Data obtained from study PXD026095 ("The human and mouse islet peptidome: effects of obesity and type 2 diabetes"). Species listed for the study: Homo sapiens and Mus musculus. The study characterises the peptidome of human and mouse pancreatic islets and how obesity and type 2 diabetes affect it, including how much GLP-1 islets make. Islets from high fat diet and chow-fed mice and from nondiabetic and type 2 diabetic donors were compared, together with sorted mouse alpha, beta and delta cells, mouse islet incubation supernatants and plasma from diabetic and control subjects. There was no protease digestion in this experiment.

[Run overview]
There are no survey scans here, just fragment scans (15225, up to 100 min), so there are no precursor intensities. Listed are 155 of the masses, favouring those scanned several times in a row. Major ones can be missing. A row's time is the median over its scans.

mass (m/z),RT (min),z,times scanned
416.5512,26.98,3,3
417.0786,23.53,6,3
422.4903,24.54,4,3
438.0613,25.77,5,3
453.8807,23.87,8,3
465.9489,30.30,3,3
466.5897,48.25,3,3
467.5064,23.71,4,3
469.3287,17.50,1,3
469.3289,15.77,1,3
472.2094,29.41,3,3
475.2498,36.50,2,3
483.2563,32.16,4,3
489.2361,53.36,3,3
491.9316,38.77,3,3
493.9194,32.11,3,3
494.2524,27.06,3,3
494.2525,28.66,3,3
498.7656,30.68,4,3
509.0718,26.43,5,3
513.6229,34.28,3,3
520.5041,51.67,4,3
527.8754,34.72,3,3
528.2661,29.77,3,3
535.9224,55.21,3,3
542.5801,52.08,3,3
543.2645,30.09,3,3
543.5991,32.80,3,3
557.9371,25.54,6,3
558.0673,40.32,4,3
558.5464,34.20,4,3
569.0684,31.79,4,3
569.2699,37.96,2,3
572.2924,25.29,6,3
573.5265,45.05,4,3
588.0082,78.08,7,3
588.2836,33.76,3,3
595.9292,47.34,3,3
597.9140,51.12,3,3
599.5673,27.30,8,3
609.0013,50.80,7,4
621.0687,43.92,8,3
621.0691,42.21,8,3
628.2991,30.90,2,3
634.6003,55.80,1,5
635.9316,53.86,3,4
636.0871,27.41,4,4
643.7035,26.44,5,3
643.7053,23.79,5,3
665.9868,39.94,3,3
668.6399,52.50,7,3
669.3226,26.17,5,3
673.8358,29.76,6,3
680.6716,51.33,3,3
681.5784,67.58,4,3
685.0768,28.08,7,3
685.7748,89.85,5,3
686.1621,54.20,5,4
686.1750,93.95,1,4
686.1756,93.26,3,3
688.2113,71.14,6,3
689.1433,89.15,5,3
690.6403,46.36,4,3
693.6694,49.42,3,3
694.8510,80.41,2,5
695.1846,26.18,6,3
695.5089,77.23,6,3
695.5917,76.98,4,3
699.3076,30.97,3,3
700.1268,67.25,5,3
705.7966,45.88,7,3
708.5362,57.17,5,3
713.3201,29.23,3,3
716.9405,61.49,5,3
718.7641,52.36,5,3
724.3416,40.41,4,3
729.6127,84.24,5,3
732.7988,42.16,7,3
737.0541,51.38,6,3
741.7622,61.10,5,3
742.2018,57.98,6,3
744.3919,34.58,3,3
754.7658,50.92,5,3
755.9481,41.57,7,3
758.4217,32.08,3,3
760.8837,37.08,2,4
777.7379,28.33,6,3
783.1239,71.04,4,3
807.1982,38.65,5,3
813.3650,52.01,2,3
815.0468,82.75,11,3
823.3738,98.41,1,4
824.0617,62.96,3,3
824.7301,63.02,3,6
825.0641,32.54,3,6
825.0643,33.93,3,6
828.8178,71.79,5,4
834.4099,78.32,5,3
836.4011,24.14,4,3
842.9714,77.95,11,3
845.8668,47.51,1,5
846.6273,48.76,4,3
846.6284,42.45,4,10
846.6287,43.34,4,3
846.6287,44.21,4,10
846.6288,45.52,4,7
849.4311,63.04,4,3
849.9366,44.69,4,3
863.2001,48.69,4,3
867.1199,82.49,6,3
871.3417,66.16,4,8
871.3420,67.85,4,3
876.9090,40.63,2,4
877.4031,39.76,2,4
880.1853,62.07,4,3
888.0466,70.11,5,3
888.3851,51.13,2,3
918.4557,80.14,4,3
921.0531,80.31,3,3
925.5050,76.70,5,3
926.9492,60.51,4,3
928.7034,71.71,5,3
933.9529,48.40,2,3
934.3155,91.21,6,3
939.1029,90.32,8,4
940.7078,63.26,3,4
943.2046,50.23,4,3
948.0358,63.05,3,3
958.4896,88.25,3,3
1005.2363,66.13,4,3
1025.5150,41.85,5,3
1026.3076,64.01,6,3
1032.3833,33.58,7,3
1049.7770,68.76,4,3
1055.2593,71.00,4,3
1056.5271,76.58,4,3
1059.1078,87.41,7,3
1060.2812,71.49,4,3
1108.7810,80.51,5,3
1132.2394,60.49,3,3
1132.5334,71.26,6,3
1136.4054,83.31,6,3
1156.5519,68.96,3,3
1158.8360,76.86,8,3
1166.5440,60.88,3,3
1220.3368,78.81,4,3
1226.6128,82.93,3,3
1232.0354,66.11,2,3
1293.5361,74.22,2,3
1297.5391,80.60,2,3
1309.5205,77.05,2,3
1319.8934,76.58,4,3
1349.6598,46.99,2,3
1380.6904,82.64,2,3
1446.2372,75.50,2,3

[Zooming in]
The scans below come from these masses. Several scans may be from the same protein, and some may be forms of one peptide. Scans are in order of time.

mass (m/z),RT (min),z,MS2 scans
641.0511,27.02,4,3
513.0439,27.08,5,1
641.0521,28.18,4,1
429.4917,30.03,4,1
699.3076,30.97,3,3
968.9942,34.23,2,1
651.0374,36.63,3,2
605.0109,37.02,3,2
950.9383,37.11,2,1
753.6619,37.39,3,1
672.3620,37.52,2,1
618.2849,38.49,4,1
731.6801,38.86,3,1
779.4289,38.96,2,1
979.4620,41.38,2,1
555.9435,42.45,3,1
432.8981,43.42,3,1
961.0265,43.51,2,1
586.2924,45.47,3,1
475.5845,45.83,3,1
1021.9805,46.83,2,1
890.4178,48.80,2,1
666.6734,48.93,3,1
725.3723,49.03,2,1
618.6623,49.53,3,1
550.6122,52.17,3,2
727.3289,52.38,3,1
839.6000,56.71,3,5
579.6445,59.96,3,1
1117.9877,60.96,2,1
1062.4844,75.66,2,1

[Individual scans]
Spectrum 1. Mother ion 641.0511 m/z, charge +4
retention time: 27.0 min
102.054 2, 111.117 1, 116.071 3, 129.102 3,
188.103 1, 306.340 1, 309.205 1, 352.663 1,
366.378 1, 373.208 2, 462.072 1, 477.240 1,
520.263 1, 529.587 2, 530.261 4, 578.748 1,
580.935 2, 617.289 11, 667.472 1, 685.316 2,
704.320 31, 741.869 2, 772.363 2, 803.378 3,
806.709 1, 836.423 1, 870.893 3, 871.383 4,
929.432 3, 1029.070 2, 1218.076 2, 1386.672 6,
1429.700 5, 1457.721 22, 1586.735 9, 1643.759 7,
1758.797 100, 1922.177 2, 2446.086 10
Explained peaks: 116.07 y1 +P, 530.26 y4 +ERE, 617.29 y5 +S, 704.32 y6 +S, 352.66 y6^2+, 803.38 y7 +V, 1386.67 b13, 1457.72 b14 +A, 1586.74 b15 +E, 529.59 b15^3+, 1643.76 b16 +G, 1758.80 b17 +D, 929.43 b18^2+ +V, 2446.09 b23, 685.32 b13-17^2+, 870.89 b17-18^2+, 871.38 b17-17^2+, 188.10 a2, 102.05 imm(E)
Call: NTPRKEDRSASSGAEGDVSSEREP
Assignment confidence: highly likely
Lower-ranked matches: nothing close
Protein: D-aminoacyl-tRNA deacylase 1 (DTD1, Q8TEA8, Homo sapiens)

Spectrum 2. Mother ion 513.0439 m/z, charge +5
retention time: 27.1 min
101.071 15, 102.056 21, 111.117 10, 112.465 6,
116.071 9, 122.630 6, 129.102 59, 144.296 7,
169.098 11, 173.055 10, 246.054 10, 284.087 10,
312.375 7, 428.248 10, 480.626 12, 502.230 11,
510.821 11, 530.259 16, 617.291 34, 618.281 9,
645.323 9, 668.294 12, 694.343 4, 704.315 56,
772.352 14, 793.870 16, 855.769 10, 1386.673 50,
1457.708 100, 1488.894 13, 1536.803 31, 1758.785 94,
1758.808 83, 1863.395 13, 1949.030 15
Same neutral mass as scan 1, at another charge and at about the same time. Shared peaks include scan 1's b13, b14, b17, y1, y4, y5 and y6.
Explained peaks: 116.07 y1 +P, 530.26 y4 +ERE, 617.29 y5 +S, 704.32 y6 +S, 1386.67 b13, 1457.71 b14 +A, 793.87 b15^2+ +E, 1758.81 b17 +GD, 173.06 internal-GD, 502.23 internal-SERE, 102.06 imm(E)
Call: NTPRKEDRSASSGAEGDVSSEREP
Assignment confidence: highly likely
Lower-ranked matches: nothing close
Protein: D-aminoacyl-tRNA deacylase 1 (DTD1, Q8TEA8, Homo sapiens)

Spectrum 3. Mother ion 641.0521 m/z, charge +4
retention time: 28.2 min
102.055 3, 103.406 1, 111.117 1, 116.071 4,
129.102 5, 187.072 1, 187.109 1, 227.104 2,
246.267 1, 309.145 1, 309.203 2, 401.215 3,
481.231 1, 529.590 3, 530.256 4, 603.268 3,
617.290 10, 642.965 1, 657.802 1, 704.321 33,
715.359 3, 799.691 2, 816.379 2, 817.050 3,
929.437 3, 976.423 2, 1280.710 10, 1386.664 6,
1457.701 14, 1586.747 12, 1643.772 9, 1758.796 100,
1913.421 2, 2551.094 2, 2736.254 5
Same neutral mass as scan 2, at another charge. Recurring here: that scan's b13, b14, b17, y1, y4, y5 and y6.
Explained peaks: 116.07 y1 +P, 401.22 y3 +RE, 530.26 y4 +E, 617.29 y5 +S, 309.15 y5^2+, 704.32 y6 +S, 816.38 y23^3+, 1386.66 b13, 1457.70 b14 +A, 1586.75 b15 +E, 529.59 b15^3+, 1643.77 b16 +G, 1758.80 b17 +D, 929.44 b18^2+ +V, 227.10 y2-18, 187.07 internal-EG, 187.11 internal-VS, 102.06 imm(E)
Call: NTPRKEDRSASSGAEGDVSSEREP
Assignment confidence: highly likely
Lower-ranked matches: nothing close
Protein: D-aminoacyl-tRNA deacylase 1 (DTD1, Q8TEA8, Homo sapiens)

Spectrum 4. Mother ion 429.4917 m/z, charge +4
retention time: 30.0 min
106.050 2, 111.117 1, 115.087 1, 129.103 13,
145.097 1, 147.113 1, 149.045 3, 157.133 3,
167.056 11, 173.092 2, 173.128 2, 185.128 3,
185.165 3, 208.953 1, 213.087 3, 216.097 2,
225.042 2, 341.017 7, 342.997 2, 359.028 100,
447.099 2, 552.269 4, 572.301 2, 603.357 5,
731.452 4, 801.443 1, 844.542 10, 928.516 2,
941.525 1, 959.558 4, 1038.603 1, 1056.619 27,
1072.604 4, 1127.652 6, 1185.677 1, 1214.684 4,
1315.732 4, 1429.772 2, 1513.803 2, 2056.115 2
Explained peaks: 147.11 y1 +K, 603.36 y5, 731.45 y6 +K, 844.54 y7 +L, 959.56 y8 +D, 1056.62 y9 +P, 1127.65 y10 +A, 1214.68 y11 +S, 1315.73 y12 +T, 1429.77 y13 +N, 185.13 b2 +LA, 129.10 y1-18, 1038.60 y9-18, 1513.80 y14-17, 157.13 a2
Call: LATNTSAPDLKNVRSK
Assignment confidence: almost certain
Lower-ranked matches: nothing close
Protein: Microtubule-associated protein 4 (MAP4, P27816, Homo sapiens)

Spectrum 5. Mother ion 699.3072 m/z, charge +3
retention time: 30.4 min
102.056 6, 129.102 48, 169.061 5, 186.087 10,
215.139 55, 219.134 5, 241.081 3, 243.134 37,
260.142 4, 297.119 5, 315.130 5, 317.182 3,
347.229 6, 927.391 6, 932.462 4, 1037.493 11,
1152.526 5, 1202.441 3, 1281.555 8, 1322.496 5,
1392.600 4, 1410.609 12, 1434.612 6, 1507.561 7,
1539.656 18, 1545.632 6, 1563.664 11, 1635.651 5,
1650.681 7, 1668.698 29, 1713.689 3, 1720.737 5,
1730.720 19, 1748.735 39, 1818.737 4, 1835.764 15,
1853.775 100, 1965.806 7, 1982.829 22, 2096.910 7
Explained peaks: 219.13 y2 +LS, 347.23 y3 +K, 1037.49 y9, 1152.53 y10 +D, 1281.56 y11 +E, 1410.61 y12 +E, 1539.66 y13 +E, 1668.70 y14 +E, 1853.78 y16 +GQ, 927.39 y16^2+, 1982.83 y17 +E, 243.13 b2 +LE, 1392.60 y12-18, 1650.68 y14-18, 1835.76 y16-18, 1965.81 y17-17, 215.14 a2, 186.09 internal-GQ, 260.14 internal-MK, 297.12 internal-EGQ-18, 315.13 internal-EGQ, 102.06 imm(E)
Call: LEGQEEEEDNRDSSMKLS
Assignment confidence: almost certain
Lower-ranked matches: nothing close
Protein: Chromogranin-A (CHGA, P10645, Homo sapiens)

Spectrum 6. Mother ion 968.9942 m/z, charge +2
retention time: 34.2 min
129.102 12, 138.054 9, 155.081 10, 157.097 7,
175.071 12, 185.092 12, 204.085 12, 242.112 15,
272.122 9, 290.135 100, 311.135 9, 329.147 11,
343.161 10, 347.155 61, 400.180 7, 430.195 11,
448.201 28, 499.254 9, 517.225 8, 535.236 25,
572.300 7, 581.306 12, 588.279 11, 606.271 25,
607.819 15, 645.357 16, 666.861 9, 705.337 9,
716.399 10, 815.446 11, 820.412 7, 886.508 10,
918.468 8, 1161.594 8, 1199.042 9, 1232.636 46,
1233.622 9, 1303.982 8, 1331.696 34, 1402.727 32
Explained peaks: 290.14 y3 +PSS, 347.16 y4 +G, 448.20 y5 +T, 535.24 y6 +S, 606.27 y7 +A, 705.34 y8 +V, 918.47 y11 +AAA, 716.40 b7, 1161.59 b12, 581.31 b12^2+, 1232.64 b13 +A, 1331.70 b14 +V, 1402.73 b15 +A, 175.07 y2-18, 272.12 y3-18, 329.15 y4-18, 430.20 y5-18, 517.23 y6-18, 400.18 b4-18, 499.25 b5-18, 572.30 b12-18^2+, 607.82 b13-18^2+, 155.08 internal-GP, 157.10 internal-PS-28, 185.09 internal-PS, 242.11 internal-GPS, 343.16 internal-STGP
Call: STQTVAKTTTAAAVASTGPSS
Assignment confidence: highly likely
Lower-ranked matches: nothing close
Protein: Microtubule-associated protein 4 (MAP4, P27816, Homo sapiens)

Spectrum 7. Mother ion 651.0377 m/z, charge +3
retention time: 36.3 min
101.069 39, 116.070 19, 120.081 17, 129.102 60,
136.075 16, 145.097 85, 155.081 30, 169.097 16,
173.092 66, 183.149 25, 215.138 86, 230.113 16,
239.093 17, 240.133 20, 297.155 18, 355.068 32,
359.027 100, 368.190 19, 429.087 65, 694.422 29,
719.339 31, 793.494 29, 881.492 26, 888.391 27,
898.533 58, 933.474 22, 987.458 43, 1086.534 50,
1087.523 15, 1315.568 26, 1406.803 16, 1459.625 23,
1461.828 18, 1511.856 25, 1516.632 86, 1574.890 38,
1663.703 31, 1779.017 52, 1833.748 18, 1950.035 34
Explained peaks: 898.53 y9, 1511.86 y15, 1779.02 y18 +GPI, 173.09 b2 +TA, 230.11 b3 +G, 155.08 b2-18, 145.10 a2, 297.16 internal-QPA
Call: TAGPIASAQKQPAGKVQIVS
Assignment confidence: about even
Lower-ranked matches: nothing close
Protein: Microtubule-associated protein 4 (MAP4, P27816, Homo sapiens), if the peptide is right

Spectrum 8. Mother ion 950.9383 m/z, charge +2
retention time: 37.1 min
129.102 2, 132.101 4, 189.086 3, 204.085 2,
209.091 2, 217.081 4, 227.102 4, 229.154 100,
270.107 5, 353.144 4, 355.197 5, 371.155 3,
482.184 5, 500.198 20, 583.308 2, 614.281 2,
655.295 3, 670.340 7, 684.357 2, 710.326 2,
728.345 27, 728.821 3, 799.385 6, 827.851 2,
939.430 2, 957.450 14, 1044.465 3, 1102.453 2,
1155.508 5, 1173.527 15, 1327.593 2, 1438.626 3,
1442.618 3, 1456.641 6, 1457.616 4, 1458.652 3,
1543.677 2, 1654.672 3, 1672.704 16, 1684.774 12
Explained peaks: 132.10 y1 +L, 229.15 y2 +P, 728.35 y7, 1684.77 y16, 217.08 b2 +SE, 670.34 b6, 799.39 b7 +E, 957.45 b9 +TG, 1044.47 b10 +S, 1173.53 b11 +E, 1327.59 b13 +PG, 1442.62 b14 +D, 1543.68 b15 +T, 1672.70 b16 +E, 710.33 y7-18, 939.43 b9-18, 1155.51 b11-18, 655.30 b13-18^2+, 827.85 b16-18^2+, 189.09 a2, 209.09 internal-EP-18, 227.10 internal-EP, 270.11 internal-PGD, 355.20 internal-PEK, 371.16 internal-GSEP, 500.20 internal-PGDTE, 583.31 internal-PEKVE, 684.36 internal-PEKVET
Call: SEPEKVETGSEPGDTEPL
Assignment confidence: almost certain
Lower-ranked matches: nothing close
Protein: Hypoxia up-regulated protein 1 (HYOU1, Q9Y4L1, Homo sapiens)

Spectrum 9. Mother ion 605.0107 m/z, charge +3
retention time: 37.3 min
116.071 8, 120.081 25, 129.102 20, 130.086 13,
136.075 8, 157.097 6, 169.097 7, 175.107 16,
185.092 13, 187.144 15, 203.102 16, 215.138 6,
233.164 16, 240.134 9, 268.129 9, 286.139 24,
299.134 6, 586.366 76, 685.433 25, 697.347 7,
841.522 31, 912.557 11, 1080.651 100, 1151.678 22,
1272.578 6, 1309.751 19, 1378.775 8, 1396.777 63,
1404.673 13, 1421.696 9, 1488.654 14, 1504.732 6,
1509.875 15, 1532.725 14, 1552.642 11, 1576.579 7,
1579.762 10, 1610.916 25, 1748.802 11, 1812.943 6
Explained peaks: 586.37 y5, 685.43 y6 +V, 841.52 y8 +GV, 912.56 y9 +A, 1080.65 y11 +PA, 1151.68 y12 +A, 1309.75 y14 +GT, 1396.78 y15 +S, 1509.88 y16 +L, 1610.92 y17 +T, 203.10 b2 +TT, 129.10 y1-18, 130.09 y1-17, 1378.78 y15-18, 185.09 b2-18, 286.14 b3-18, 175.11 a2, 157.10 internal-GV, 169.10 internal-AP, 187.14 internal-TL-28, 215.14 internal-TL, 240.13 internal-APA
Call: TTTLSGTAPAAGVVPSRVK
Assignment confidence: almost certain
Lower-ranked matches: nothing close
Protein: Microtubule-associated protein 4 (MAP4, P27816, Homo sapiens)

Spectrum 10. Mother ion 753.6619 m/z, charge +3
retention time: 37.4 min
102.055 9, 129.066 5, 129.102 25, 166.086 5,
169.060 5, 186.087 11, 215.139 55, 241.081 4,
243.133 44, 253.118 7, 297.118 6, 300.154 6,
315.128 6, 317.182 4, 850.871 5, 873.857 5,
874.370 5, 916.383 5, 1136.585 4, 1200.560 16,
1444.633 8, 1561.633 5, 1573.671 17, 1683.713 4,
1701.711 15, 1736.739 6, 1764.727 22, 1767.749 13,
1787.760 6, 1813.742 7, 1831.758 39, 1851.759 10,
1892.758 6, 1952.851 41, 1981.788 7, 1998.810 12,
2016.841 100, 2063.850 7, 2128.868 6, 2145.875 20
Against scan 5, the neutral mass is about 163.06 Da heavier. Shared peaks include that scan's b2. Shifted by that mass: scan 5's y9 to 1200.56 (y10 here), y11 to 1444.63 (y12 here), y12 to 1573.67 (y13 here), y14 to 1831.76 (y15 here), y16 to 2016.84 (y17 here).
Explained peaks: 166.09 y1 +F, 253.12 y2 +S, 1200.56 y10, 1444.63 y12 +ED, 1573.67 y13 +E, 1831.76 y15 +EE, 916.38 y15^2+, 2016.84 y17 +GQ, 2145.88 y18 +E, 243.13 b2 +LE, 300.15 b3 +G, 1813.74 y15-18, 1952.85 y17-64, 2128.87 y18-17, 215.14 a2, 186.09 internal-GQ, 297.12 internal-EGQ-18, 315.13 internal-EGQ, 102.06 imm(E)
Call: LEGQEEEEDNRDSSM(ox)KLSF
Assignment confidence: almost certain
Lower-ranked matches: nothing close
Protein: Chromogranin-A (CHGA, P10645, Homo sapiens)

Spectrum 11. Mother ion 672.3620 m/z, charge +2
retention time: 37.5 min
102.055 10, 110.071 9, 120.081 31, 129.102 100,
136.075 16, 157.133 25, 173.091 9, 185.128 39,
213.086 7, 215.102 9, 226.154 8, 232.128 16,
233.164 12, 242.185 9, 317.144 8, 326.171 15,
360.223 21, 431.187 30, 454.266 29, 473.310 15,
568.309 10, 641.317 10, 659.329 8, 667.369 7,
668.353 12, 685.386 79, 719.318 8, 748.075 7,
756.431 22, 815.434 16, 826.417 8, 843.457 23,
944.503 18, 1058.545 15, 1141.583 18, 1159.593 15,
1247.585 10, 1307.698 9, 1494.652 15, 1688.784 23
Against scan 4, the neutral mass is about 371.23 Da lighter. Shared peaks include that scan's b2. Moved by the same mass: scan 4's y5 to 232.13 (y2 here), y6 to 360.22 (y3 here), y7 to 473.31 (y4 here), y9 to 685.39 (y6 here), y11 to 843.46 (y8 here).
Explained peaks: 232.13 y2 +NV, 360.22 y3 +K, 473.31 y4 +L, 685.39 y6 +PD, 843.46 y8 +SA, 944.50 y9 +T, 1058.55 y10 +N, 1159.59 y11 +T, 185.13 b2 +LA, 659.33 b7, 215.10 y2-17, 667.37 y6-18, 1141.58 y11-18, 157.13 a2, 173.09 internal-AT, 213.09 internal-PD, 242.19 internal-LK, 317.14 internal-TNT, 326.17 internal-PDL, 454.27 internal-PDLK, 568.31 internal-PDLKN
Call: LATNTSAPDLKNV
Assignment confidence: almost certain
Lower-ranked matches: nothing close
Protein: Microtubule-associated protein 4 (MAP4, P27816, Homo sapiens)

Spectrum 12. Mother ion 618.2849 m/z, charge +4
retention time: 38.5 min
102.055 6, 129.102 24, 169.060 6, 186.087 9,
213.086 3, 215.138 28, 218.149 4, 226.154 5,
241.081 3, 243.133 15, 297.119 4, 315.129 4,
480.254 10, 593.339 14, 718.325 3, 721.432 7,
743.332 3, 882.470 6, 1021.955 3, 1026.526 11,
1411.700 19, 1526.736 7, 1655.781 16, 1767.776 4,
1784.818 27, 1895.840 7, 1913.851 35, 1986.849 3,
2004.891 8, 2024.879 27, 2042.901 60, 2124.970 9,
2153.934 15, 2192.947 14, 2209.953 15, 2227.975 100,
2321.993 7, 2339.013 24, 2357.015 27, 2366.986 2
Relative to scan 5, this peptide measures about 374.21 Da heavier. The peaks in common include scan 5's b2. Moved by the same mass: scan 5's y2 to 593.34 (y5 here), y3 to 721.43 (y6 here), y9 to 1411.70 (y12 here), y10 to 1526.74 (y13 here), y11 to 1655.78 (y14 here).
Explained peaks: 480.25 y4, 593.34 y5 +L, 721.43 y6 +K, 1026.53 y9 +SSM, 1411.70 y12 +NRD, 1526.74 y13 +D, 1655.78 y14 +E, 1784.82 y15 +E, 1913.85 y16 +E, 2042.90 y17 +E, 1021.96 y17^2+, 2227.98 y19 +GQ, 743.33 y19^3+, 2357.02 y20 +E, 243.13 b2 +LE, 1767.78 y15-17, 1895.84 y16-18, 2024.88 y17-18, 2153.93 y18-17, 2209.95 y19-18, 2339.01 y20-18, 215.14 a2, 186.09 internal-GQ, 297.12 internal-EGQ-18, 315.13 internal-EGQ, 102.06 imm(E)
Call: LEGQEEEEDNRDSSMKLSFRA
Assignment confidence: almost certain
Lower-ranked matches: nothing close
Protein: Chromogranin-A (CHGA, P10645, Homo sapiens)

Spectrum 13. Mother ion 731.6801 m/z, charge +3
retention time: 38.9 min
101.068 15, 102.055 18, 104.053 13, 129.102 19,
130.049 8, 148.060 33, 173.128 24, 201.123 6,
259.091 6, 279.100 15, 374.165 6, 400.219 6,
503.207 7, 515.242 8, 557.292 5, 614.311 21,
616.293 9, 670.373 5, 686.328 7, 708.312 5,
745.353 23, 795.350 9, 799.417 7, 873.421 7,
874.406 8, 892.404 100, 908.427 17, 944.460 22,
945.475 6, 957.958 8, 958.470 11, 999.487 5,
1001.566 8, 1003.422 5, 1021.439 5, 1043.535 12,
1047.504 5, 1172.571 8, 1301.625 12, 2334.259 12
Explained peaks: 148.06 y1 +E, 279.10 y2 +M, 708.31 y6, 795.35 y7 +S, 892.40 y8 +P, 1021.44 y9 +E, 374.17 b4, 503.21 b5 +E, 616.29 b6 +L, 873.42 b8 +KE, 944.46 b9 +A, 1043.54 b10 +V, 1172.57 b11 +E, 1301.63 b12 +E, 908.43 b17^2+, 957.96 b18^2+ +V, 130.05 y1-18, 1003.42 y9-18, 259.09 internal-EE, 400.22 internal-PSSK, 515.24 internal-PSSKD, 614.31 internal-PSSKDV, 102.06 imm(E), 104.05 imm(M)
Call: SSQAELKEAVEEPSSKDVME
Assignment confidence: almost certain
Lower-ranked matches: nothing close
Protein: Chromogranin-A (CHGA, P10645, Homo sapiens)

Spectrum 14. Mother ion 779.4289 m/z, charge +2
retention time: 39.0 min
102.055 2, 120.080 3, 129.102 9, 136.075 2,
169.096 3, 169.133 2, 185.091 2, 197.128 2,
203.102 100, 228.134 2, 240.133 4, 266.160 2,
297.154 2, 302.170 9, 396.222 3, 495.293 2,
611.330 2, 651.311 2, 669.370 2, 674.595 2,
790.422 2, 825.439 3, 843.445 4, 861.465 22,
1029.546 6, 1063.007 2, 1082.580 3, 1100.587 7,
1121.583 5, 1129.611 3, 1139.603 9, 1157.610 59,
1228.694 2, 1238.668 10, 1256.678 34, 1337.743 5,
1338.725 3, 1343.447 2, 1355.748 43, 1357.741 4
Explained peaks: 203.10 y2 +PS, 302.17 y3 +V, 790.42 b8, 861.47 b9 +A, 1029.55 b11 +PA, 1100.59 b12 +A, 1157.61 b13 +G, 1256.68 b14 +V, 1355.75 b15 +V, 185.09 y2-18, 843.45 b9-18, 1082.58 b12-18, 1139.60 b13-18, 1238.67 b14-18, 1337.74 b15-18, 1338.73 b15-17, 669.37 b15-18^2+, 1129.61 a13, 169.10 internal-AP, 169.13 internal-VP-28, 197.13 internal-VP, 228.13 internal-AGV, 240.13 internal-APA, 297.15 internal-PAAG, 396.22 internal-PAAGV, 495.29 internal-PAAGVV
Call: KTTTLSGTAPAAGVVPS
Assignment confidence: highly likely
Lower-ranked matches: nothing close
Protein: Microtubule-associated protein 4 (MAP4, P27816, Homo sapiens)

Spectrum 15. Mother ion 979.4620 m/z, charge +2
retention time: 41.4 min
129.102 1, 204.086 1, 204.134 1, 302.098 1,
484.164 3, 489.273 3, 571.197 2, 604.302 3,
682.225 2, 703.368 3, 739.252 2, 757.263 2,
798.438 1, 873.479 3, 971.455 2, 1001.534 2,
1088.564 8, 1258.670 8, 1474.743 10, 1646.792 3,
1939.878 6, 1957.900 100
Explained peaks: 204.13 y2 +KG, 489.27 y4 +RE, 604.30 y5 +D, 703.37 y6 +V, 873.48 y8 +GL, 1001.53 y9 +Q, 1088.56 y10 +S, 1258.67 y12 +GL, 1474.74 y14 +SE, 1646.79 y16 +GD, 484.16 b5, 571.20 b6 +S, 757.26 b8 +EG, 798.44 y7-18, 682.23 b7-18, 739.25 b8-18, 1957.90 precursor, 302.10 internal-EGD
Call: (pyro)-QAEGDSEGLSQGLVDREKG
Assignment confidence: almost certain
Lower-ranked matches: nothing close
Protein: Chromogranin-A (CHGA, P10645, Homo sapiens)

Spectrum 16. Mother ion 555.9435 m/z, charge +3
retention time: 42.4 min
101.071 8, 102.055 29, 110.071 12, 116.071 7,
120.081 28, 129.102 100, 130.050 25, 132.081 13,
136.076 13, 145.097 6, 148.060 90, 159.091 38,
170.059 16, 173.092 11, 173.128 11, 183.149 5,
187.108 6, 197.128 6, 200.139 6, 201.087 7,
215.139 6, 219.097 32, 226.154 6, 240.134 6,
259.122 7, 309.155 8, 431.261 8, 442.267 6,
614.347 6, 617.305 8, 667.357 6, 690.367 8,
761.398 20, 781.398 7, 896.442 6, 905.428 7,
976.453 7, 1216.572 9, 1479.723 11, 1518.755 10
Explained peaks: 148.06 y1 +E, 219.10 y2 +A, 690.37 y6, 761.40 y7 +A, 1479.72 y13, 905.43 b7, 976.45 b8 +A, 617.31 b10^2+ +KE, 1518.76 b13 +LTA, 130.05 y1-18, 201.09 y2-18, 1216.57 b10-17, 145.10 internal-TA-28, 173.09 internal-TA, 197.13 internal-LT-18, 200.14 internal-AK, 215.14 internal-LT, 442.27 internal-LAKE, 101.07 imm(Q), 102.06 imm(E), 159.09 imm(W)
Call: WSKM(ox)DQLAKELTAE
Assignment confidence: highly likely
Lower-ranked matches: nothing close
Protein: Chromogranin-A (CHGA, P10645, Homo sapiens)

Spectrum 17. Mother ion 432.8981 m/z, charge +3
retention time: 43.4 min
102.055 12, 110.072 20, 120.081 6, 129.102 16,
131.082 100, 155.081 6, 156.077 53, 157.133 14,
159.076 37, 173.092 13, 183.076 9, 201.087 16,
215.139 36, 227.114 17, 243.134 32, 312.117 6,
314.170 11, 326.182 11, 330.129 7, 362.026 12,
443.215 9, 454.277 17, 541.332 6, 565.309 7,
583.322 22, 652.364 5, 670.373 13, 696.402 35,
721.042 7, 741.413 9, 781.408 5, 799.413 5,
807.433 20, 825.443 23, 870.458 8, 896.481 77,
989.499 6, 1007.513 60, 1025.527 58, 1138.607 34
Explained peaks: 156.08 y1 +H, 227.11 y2 +A, 326.18 y3 +V, 454.28 y4 +K, 583.32 y5 +E, 696.40 y6 +L, 825.44 y7 +E, 896.48 y8 +A, 1025.53 y9 +E, 1138.61 y10 +I, 159.08 b2 +SA, 565.31 y5-18, 807.43 y7-18, 1007.51 y9-18, 131.08 a2, 173.09 internal-EA-28, 183.08 internal-EA-18, 201.09 internal-EA, 215.14 internal-IE-28, 243.13 internal-IE, 312.12 internal-EAE-18, 314.17 internal-AIE, 330.13 internal-EAE, 443.22 internal-IEAE, 102.06 imm(E), 110.07 imm(H)
Call: SAIEAELEKVAH
Assignment confidence: almost certain
Lower-ranked matches: nothing close
Protein: Chromogranin-A (CHGA, P10645, Homo sapiens)

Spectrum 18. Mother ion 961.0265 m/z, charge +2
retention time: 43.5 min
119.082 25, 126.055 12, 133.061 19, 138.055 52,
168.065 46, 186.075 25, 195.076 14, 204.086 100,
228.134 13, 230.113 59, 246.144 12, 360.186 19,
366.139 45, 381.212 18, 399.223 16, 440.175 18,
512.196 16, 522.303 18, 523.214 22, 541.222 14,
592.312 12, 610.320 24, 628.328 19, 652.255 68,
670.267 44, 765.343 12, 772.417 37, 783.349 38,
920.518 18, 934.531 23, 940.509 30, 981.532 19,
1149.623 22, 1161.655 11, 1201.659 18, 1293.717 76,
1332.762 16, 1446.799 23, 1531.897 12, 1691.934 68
Explained peaks: 133.06 y1 +N, 246.14 y2 +L, 360.19 y4 +GG, 772.42 y8, 940.51 y10 +PA, 1293.72 y13 +PKQ, 1691.93 y17, 230.11 b2 +TQ, 628.33 b6, 981.53 b9 +PKQ, 1149.62 b11 +PA, 228.13 y2-18, 610.32 b6-18, 399.22 internal-PTSL, 522.30 internal-PKQPA
Call: TQPTSLPKQPAPTTIGGLN
Assignment confidence: highly likely
Lower-ranked matches: nothing close
Protein: Microtubule-associated protein 4 (MAP4, P27816, Homo sapiens)

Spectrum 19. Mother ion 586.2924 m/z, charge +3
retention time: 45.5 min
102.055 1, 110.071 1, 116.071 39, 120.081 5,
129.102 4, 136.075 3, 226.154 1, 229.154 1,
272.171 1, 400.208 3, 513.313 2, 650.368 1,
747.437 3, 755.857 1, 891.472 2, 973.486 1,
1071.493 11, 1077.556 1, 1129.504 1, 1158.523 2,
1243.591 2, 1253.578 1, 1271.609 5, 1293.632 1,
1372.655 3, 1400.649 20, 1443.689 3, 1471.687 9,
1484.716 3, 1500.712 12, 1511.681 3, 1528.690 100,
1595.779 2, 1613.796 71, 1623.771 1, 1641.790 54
Explained peaks: 116.07 y1 +P, 229.15 y2 +L, 400.21 b3 +GWR, 1071.49 b9, 1158.52 b10 +S, 1271.61 b11 +L, 1400.65 b12 +E, 1471.69 b13 +A, 1641.79 b15 +GL, 1511.68 b14-17, 755.86 b14-18^2+, 1623.77 b15-18, 1372.66 a12, 1443.69 a13, 1613.80 a15, 102.06 imm(E)
Call: GWRPSSREDSLEAGLP
Assignment confidence: almost certain
Lower-ranked matches: nothing close
Protein: Chromogranin-A (CHGA, P10645, Homo sapiens)

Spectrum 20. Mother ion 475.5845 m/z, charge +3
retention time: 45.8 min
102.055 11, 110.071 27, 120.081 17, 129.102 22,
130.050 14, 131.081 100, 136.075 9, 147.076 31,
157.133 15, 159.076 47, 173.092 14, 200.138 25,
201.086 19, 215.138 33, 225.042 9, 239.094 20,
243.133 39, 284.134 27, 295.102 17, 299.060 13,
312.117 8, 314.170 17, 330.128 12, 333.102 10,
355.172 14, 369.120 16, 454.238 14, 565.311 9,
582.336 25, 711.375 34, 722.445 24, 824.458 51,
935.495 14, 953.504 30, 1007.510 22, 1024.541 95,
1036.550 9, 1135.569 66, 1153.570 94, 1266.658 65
Relative to scan 17, this peptide measures about 128.06 Da heavier. The peaks in common include that scan's b2. Shifted by that mass: that scan's y1 to 284.13 (y2 here), y2 to 355.17 (y3 here), y3 to 454.24 (y4 here), y4 to 582.34 (y5 here), y5 to 711.38 (y6 here).
Explained peaks: 147.08 y1 +Q, 284.13 y2 +H, 355.17 y3 +A, 454.24 y4 +V, 582.34 y5 +K, 711.38 y6 +E, 824.46 y7 +L, 953.50 y8 +E, 1024.54 y9 +A, 1153.57 y10 +E, 1266.66 y11 +I, 159.08 b2 +SA, 130.05 y1-17, 565.31 y5-17, 935.50 y8-18, 1007.51 y9-17, 1135.57 y10-18, 131.08 a2, 173.09 internal-EA-28, 201.09 internal-EA, 215.14 internal-IE-28, 243.13 internal-IE, 312.12 internal-EAE-18, 314.17 internal-AIE, 330.13 internal-EAE, 102.06 imm(E), 110.07 imm(H)
Call: SAIEAELEKVAHQ
Assignment confidence: almost certain
Lower-ranked matches: nothing close
Protein: Chromogranin-A (CHGA, P10645, Homo sapiens)

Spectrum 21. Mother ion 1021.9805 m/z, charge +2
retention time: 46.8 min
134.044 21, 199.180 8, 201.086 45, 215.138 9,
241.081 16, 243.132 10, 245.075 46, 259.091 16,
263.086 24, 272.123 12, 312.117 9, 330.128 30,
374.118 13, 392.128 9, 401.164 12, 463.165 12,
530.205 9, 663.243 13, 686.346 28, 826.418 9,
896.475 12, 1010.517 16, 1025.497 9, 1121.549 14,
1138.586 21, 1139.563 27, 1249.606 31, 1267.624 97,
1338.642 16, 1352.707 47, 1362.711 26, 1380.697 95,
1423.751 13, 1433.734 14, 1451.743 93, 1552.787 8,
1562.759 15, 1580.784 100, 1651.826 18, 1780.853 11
Explained peaks: 134.04 y1 +D, 263.09 y2 +E, 392.13 y3 +E, 463.17 y4 +A, 663.24 y6 +AE, 243.13 b2 +EL, 686.35 b6, 896.48 b8 +PL, 1010.52 b9 +N, 1139.56 b10 +E, 1267.62 b11 +Q, 1380.70 b12 +I, 1451.74 b13 +A, 1580.78 b14 +E, 1651.83 b15 +A, 826.42 b15^2+, 1780.85 b16 +E, 245.08 y2-18, 374.12 y3-18, 1121.55 b10-18, 1249.61 b11-18, 1433.73 b13-18, 1562.76 b14-18, 215.14 a2, 1352.71 a12, 1423.75 a13, 1552.79 a14, 201.09 internal-AE, 241.08 internal-EE-18, 259.09 internal-EE, 272.12 internal-AEA, 312.12 internal-EAE-18, 330.13 internal-EAE, 401.16 internal-AEAE
Call: ELSAERPLNEQIAEAEED
Assignment confidence: almost certain
Lower-ranked matches: nothing close
Protein: Secretogranin-3 (SCG3, Q8WXD2, Homo sapiens)

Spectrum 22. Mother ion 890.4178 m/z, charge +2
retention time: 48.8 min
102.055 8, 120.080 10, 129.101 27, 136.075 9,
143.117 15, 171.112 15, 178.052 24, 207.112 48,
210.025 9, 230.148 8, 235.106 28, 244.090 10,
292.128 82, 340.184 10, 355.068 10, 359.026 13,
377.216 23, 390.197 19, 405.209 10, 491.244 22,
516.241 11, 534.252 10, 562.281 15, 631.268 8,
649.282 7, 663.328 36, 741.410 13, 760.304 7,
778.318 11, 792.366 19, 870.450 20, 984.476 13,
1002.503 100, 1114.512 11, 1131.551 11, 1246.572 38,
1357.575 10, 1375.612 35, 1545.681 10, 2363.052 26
Explained peaks: 390.20 y3 +KEN, 491.24 y4 +T, 562.28 y5 +A, 663.33 y6 +T, 792.37 y7 +E, 1002.50 y9 +PL, 1131.55 y10 +E, 1246.57 y11 +D, 1375.61 y12 +E, 235.11 b2 +SF, 292.13 b3 +G, 405.21 b4 +L, 534.25 b5 +E, 649.28 b6 +D, 778.32 b7 +E, 244.09 y2-18, 1114.51 y10-17, 516.24 b5-18, 631.27 b6-18, 760.30 b7-18, 207.11 a2, 377.22 a4, 143.12 internal-GL-28, 171.11 internal-GL, 230.15 internal-TK, 340.18 internal-EPL, 102.06 imm(E), 120.08 imm(F)
Call: SFGLEDEPLETATKEN
Assignment confidence: almost certain
Lower-ranked matches: nothing close
Protein: Erlin-2 (ERLIN2, O94905, Homo sapiens)

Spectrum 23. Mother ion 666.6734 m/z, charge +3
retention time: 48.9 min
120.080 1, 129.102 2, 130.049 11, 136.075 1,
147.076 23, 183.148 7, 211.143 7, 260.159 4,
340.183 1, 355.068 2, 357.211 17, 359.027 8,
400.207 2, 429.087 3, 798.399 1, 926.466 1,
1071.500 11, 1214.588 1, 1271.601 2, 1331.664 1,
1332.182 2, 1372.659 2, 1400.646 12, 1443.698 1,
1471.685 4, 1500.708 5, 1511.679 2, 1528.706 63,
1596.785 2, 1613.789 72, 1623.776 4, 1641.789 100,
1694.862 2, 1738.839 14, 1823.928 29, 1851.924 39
Relative to scan 19, the neutral mass is about 241.14 Da heavier. Shared peaks include that scan's b3, b9, b11, b12, b13 and b15. Shifted by that mass: that scan's y1 to 357.21 (y3 here).
Explained peaks: 147.08 y1 +Q, 260.16 y2 +L, 357.21 y3 +P, 400.21 b3 +GWR, 1071.50 b9, 1271.60 b11 +SL, 1400.65 b12 +E, 1471.69 b13 +A, 1528.71 b14 +G, 1641.79 b15 +L, 1738.84 b16 +P, 1851.92 b17 +L, 926.47 b17^2+, 130.05 y1-17, 340.18 y3-17, 1511.68 b14-17, 1623.78 b15-18, 1372.66 a12, 1443.70 a13, 1500.71 a14, 1613.79 a15, 1823.93 a17, 183.15 internal-LP-28, 211.14 internal-LP
Call: GWRPSSREDSLEAGLPLQ
Assignment confidence: almost certain
Lower-ranked matches: nothing close
Protein: Chromogranin-A (CHGA, P10645, Homo sapiens)

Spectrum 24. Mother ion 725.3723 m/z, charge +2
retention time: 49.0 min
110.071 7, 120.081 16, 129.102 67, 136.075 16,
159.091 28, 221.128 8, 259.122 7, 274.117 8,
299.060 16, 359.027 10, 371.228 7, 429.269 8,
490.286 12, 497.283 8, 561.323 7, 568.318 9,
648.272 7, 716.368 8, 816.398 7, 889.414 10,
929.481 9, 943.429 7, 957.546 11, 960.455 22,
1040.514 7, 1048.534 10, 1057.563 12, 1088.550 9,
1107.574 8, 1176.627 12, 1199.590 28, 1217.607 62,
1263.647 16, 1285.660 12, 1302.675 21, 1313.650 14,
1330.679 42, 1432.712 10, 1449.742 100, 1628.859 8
Explained peaks: 490.29 y4, 561.32 y5 +A, 1048.53 y9, 1176.63 y10 +K, 1263.65 y11 +S, 274.12 b2 +WS, 648.27 b5 +KMD, 889.41 b7 +QL, 960.46 b8 +A, 1088.55 b9 +K, 1217.61 b10 +E, 1330.68 b11 +L, 943.43 b8-17, 1199.59 b10-18, 1313.65 b11-17, 1302.68 a11, 716.37 precursor-18^2+, 1449.74 precursor, 371.23 internal-KEL, 159.09 imm(W)
Call: WSKMDQLAKELT
Assignment confidence: almost certain
Lower-ranked matches: nothing close
Protein: Chromogranin-A (CHGA, P10645, Homo sapiens)

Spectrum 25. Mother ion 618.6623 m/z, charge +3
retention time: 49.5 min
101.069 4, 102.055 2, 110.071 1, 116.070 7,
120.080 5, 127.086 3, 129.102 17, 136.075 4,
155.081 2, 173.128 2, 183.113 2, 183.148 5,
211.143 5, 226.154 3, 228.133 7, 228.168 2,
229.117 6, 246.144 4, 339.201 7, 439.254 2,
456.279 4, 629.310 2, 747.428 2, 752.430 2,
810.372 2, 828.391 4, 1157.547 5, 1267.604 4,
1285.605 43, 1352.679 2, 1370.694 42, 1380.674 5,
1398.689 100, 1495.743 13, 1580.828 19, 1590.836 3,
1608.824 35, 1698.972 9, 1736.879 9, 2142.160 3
Explained peaks: 246.14 y2 +QV, 456.28 y4 +PL, 828.39 b7, 1157.55 b10 +SLE, 1285.61 b12 +AG, 1398.69 b13 +L, 1495.74 b14 +P, 1608.82 b15 +L, 1736.88 b16 +Q, 228.13 y2-18, 229.12 y2-17, 439.25 y4-17, 1267.60 b12-18, 1380.67 b13-18, 1370.69 a13, 1580.83 a15, 183.15 internal-LP-28, 211.14 internal-LP, 339.20 internal-PLQ, 102.06 imm(E)
Call: RPSSREDSLEAGLPLQV
Assignment confidence: highly likely
Lower-ranked matches: nothing close
Protein: Chromogranin-A (CHGA, P10645, Homo sapiens)

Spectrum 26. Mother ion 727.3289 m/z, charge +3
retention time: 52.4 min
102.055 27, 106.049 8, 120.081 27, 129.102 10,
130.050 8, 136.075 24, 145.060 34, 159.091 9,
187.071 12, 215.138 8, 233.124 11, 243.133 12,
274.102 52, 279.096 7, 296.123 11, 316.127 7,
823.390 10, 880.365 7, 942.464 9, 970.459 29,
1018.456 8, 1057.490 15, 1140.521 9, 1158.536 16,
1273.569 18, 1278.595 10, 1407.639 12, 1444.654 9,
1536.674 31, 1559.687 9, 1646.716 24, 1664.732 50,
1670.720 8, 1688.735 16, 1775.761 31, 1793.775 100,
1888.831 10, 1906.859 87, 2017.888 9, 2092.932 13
Explained peaks: 106.05 y1 +S, 880.37 y7, 1278.60 y10 +ERL, 1407.64 y11 +E, 1536.67 y12 +E, 1664.73 y13 +Q, 1793.78 y14 +E, 1906.86 y15 +L, 1018.46 y16^2+ +E, 2092.93 y17 +G, 145.06 b2 +SG, 274.10 b3 +E, 1646.72 y13-18, 1775.76 y14-18, 2017.89 y16-18, 187.07 internal-GE, 215.14 internal-EL-28, 243.13 internal-EL, 316.13 internal-EW, 102.06 imm(E), 159.09 imm(W)
Call: SGELEQEEERLSKEWEDS
Assignment confidence: almost certain
Lower-ranked matches: nothing close
Protein: Chromogranin-A (CHGA, P10645, Homo sapiens)

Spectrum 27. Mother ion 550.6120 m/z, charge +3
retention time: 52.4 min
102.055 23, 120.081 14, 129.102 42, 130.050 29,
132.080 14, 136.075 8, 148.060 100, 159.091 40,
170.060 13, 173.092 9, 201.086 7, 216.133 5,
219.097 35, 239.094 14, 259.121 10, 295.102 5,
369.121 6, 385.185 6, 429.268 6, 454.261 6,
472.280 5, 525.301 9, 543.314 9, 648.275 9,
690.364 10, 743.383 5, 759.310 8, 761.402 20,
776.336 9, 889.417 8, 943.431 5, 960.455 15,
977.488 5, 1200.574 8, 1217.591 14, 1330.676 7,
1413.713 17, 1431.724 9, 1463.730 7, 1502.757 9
Against scan 16, this peptide measures about 15.99 Da lighter. The peaks in common include that scan's y1, y2, y6 and y7. Shifted by that mass: scan 16's b7 to 889.42, b8 to 960.46, b13 to 1502.76, y13 to 1463.73.
Explained peaks: 148.06 y1 +E, 219.10 y2 +A, 690.36 y6, 761.40 y7 +A, 1463.73 y13, 648.28 b5, 776.34 b6 +Q, 889.42 b7 +L, 960.46 b8 +A, 1217.59 b10 +KE, 1330.68 b11 +L, 1431.72 b12 +T, 1502.76 b13 +A, 130.05 y1-18, 201.09 y2-18, 743.38 y7-18, 385.19 b3-17, 759.31 b6-17, 943.43 b8-17, 1200.57 b10-17, 1413.71 b12-18, 173.09 internal-TA, 216.13 internal-SK, 102.06 imm(E), 159.09 imm(W)
Call: WSKMDQLAKELTAE
Assignment confidence: almost certain
Lower-ranked matches: nothing close
Protein: Chromogranin-A (CHGA, P10645, Homo sapiens)

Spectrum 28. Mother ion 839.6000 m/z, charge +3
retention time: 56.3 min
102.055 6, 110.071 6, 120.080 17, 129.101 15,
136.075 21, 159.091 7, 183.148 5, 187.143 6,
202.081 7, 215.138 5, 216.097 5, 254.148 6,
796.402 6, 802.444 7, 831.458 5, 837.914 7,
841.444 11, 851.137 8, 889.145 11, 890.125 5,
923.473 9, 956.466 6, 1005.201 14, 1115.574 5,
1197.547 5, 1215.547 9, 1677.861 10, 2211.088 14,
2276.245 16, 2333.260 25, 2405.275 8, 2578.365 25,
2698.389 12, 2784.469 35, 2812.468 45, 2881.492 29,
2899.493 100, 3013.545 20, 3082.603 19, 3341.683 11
Explained peaks: nothing assigned
Call: unassigned

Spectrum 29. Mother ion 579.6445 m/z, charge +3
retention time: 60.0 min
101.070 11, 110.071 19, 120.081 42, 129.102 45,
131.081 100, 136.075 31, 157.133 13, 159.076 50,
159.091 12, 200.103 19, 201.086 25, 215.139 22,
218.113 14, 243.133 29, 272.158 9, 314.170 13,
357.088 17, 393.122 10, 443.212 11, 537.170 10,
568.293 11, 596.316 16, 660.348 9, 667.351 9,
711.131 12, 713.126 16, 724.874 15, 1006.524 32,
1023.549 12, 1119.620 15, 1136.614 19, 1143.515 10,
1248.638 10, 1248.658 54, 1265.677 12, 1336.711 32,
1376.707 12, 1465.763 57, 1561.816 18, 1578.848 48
Against scan 20, this peptide measures about 312.18 Da heavier. Recurring here: scan 20's b2. Moved by the same mass: scan 20's y2 to 596.32 (y5 here), y3 to 667.35 (y6 here), y6 to 1023.55 (y9 here), y8 to 1265.68 (y11 here), y9 to 1336.71 (y12 here).
Explained peaks: 218.11 y2 +QA, 596.32 y5 +HQL, 667.35 y6 +A, 1023.55 y9 +EKV, 1265.68 y11 +EL, 1336.71 y12 +A, 1465.76 y13 +E, 1578.85 y14 +I, 159.08 b2 +SA, 272.16 b3 +I, 200.10 y2-18, 201.09 y2-17, 314.17 y3-17, 1006.52 y9-17, 1119.62 y10-17, 1248.66 y11-17, 660.35 y12-17^2+, 724.87 y13-17^2+, 1561.82 y14-17, 131.08 a2, 215.14 internal-IE-28, 243.13 internal-IE, 443.21 internal-IEAE, 101.07 imm(Q), 110.07 imm(H)
Call: SAIEAELEKVAHQLQA
Assignment confidence: almost certain
Lower-ranked matches: nothing close
Protein: Chromogranin-A (CHGA, P10645, Homo sapiens)

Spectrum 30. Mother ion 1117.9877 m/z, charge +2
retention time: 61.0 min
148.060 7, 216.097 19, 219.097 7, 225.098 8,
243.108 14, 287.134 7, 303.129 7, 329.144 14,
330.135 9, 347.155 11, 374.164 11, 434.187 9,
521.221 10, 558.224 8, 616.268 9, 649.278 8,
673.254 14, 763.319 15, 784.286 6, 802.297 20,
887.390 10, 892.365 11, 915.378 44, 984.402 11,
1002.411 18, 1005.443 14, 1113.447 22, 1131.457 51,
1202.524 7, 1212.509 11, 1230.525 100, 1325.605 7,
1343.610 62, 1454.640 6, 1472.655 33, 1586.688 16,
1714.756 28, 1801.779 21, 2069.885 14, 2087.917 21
Explained peaks: 148.06 y1 +E, 219.10 y2 +A, 347.16 y3 +Q, 434.19 y4 +S, 521.22 y5 +S, 649.28 y6 +Q, 763.32 y7 +N, 892.37 y8 +E, 1005.44 y9 +L, 225.10 b2 +HS, 558.22 b5 +GFE, 673.25 b6 +D, 802.30 b7 +E, 915.38 b8 +L, 1002.41 b9 +S, 1131.46 b10 +E, 1230.53 b11 +V, 1343.61 b12 +L, 1472.66 b13 +E, 1586.69 b14 +N, 1714.76 b15 +Q, 1801.78 b16 +S, 2087.92 b19 +SQA, 329.14 y3-18, 784.29 b7-18, 984.40 b9-18, 1113.45 b10-18, 1212.51 b11-18, 1325.61 b12-18, 1454.64 b13-18, 2069.89 b19-18, 887.39 a8, 1202.52 a11, 216.10 internal-QS, 243.11 internal-NQ, 287.13 internal-SQA, 303.13 internal-QSS, 374.16 internal-SSQA
Call: HSGFEDELSEVLENQSSQAE
Assignment confidence: almost certain
Lower-ranked matches: nothing close
Protein: Chromogranin-A (CHGA, P10645, Homo sapiens)

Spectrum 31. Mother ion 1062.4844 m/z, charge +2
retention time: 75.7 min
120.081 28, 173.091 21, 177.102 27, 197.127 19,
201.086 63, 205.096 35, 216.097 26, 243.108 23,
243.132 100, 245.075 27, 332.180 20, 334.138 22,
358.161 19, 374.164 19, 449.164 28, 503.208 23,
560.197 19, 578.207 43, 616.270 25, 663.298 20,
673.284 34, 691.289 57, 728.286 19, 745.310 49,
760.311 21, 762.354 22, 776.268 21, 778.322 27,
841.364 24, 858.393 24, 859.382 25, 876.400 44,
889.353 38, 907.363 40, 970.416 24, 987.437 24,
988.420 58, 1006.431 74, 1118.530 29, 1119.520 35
Explained peaks: 332.18 y3 +AEL, 762.35 y7, 876.40 y8 +N, 1118.53 y10 +LE, 205.10 b2 +GF, 334.14 b3 +E, 449.16 b4 +D, 578.21 b5 +E, 691.29 b6 +L, 778.32 b7 +S, 907.36 b8 +E, 1006.43 b9 +V, 1119.52 b10 +L, 243.13 y2-18, 858.39 y8-18, 859.38 y8-17, 987.44 y9-18, 560.20 b5-18, 673.28 b6-18, 760.31 b7-18, 889.35 b8-18, 988.42 b9-18, 177.10 a2, 663.30 a6, 173.09 internal-AE-28, 201.09 internal-AE, 216.10 internal-QS, 243.11 internal-NQ, 245.08 internal-ED, 358.16 internal-DEL, 374.16 internal-SSQA, 120.08 imm(F)
Call: GFEDELSEVLENQSSQAEL
Assignment confidence: almost certain
Lower-ranked matches: nothing close
Protein: Chromogranin-A (CHGA, P10645, Homo sapiens)

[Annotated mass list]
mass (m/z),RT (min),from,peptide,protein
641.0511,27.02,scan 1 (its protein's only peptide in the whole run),NTPRKEDRSASSGAEGDVSSEREP,DTD1 (rests on one peptide)
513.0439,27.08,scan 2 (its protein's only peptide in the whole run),NTPRKEDRSASSGAEGDVSSEREP,DTD1 (rests on one peptide)
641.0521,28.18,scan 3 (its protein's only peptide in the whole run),NTPRKEDRSASSGAEGDVSSEREP,DTD1 (rests on one peptide)
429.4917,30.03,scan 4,LATNTSAPDLKNVRSK,MAP4
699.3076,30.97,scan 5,LEGQEEEEDNRDSSMKLS,CHGA
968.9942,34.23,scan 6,STQTVAKTTTAAAVASTGPSS,MAP4
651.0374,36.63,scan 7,TAGPIASAQKQPAGKVQIVS (uncertain),"MAP4, if the peptide is right"
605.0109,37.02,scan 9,TTTLSGTAPAAGVVPSRVK,MAP4
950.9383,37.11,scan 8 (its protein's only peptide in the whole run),SEPEKVETGSEPGDTEPL,HYOU1 (rests on one peptide)
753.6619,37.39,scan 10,LEGQEEEEDNRDSSM(ox)KLSF,CHGA
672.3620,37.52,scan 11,LATNTSAPDLKNV,MAP4
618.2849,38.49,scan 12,LEGQEEEEDNRDSSMKLSFRA,CHGA
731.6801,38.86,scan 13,SSQAELKEAVEEPSSKDVME,CHGA
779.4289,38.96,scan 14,KTTTLSGTAPAAGVVPS,MAP4
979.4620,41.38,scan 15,(pyro)-QAEGDSEGLSQGLVDREKG,CHGA
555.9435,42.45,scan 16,WSKM(ox)DQLAKELTAE,CHGA
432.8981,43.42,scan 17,SAIEAELEKVAH,CHGA
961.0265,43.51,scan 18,TQPTSLPKQPAPTTIGGLN,MAP4
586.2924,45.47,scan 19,GWRPSSREDSLEAGLP,CHGA
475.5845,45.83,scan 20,SAIEAELEKVAHQ,CHGA
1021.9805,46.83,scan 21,ELSAERPLNEQIAEAEED,SCG3
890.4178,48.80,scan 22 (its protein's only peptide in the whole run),SFGLEDEPLETATKEN,ERLIN2 (rests on one peptide)
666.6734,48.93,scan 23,GWRPSSREDSLEAGLPLQ,CHGA
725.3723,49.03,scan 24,WSKMDQLAKELT,CHGA
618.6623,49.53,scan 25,RPSSREDSLEAGLPLQV,CHGA
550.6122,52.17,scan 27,WSKMDQLAKELTAE,CHGA
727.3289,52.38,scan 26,SGELEQEEERLSKEWEDS,CHGA
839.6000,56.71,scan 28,unknown,-
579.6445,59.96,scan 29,SAIEAELEKVAHQLQA,CHGA
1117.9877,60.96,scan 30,HSGFEDELSEVLENQSSQAE,CHGA
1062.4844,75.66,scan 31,GFEDELSEVLENQSSQAEL,CHGA

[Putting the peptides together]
- Scans 4, 6, 9, 11, 14 and 18: 6 peptides of Microtubule-associated protein 4 (MAP4, P27816, Homo sapiens). These scans cover residues 719-737, 803-823, 871-890 and 923-938 of its 1152 residues. Scan 7 may belong here too.
- Scans 5, 10, 12, 13, 15, 16, 17, 19, 20, 23, 24, 25, 26, 27, 29, 30 and 31: 16 peptides of Chromogranin-A (CHGA, P10645, Homo sapiens). These scans cover residues 97-131, 198-216, 322-339, 342-355, 358-378, 393-411 and 438-453 of its 457 residues.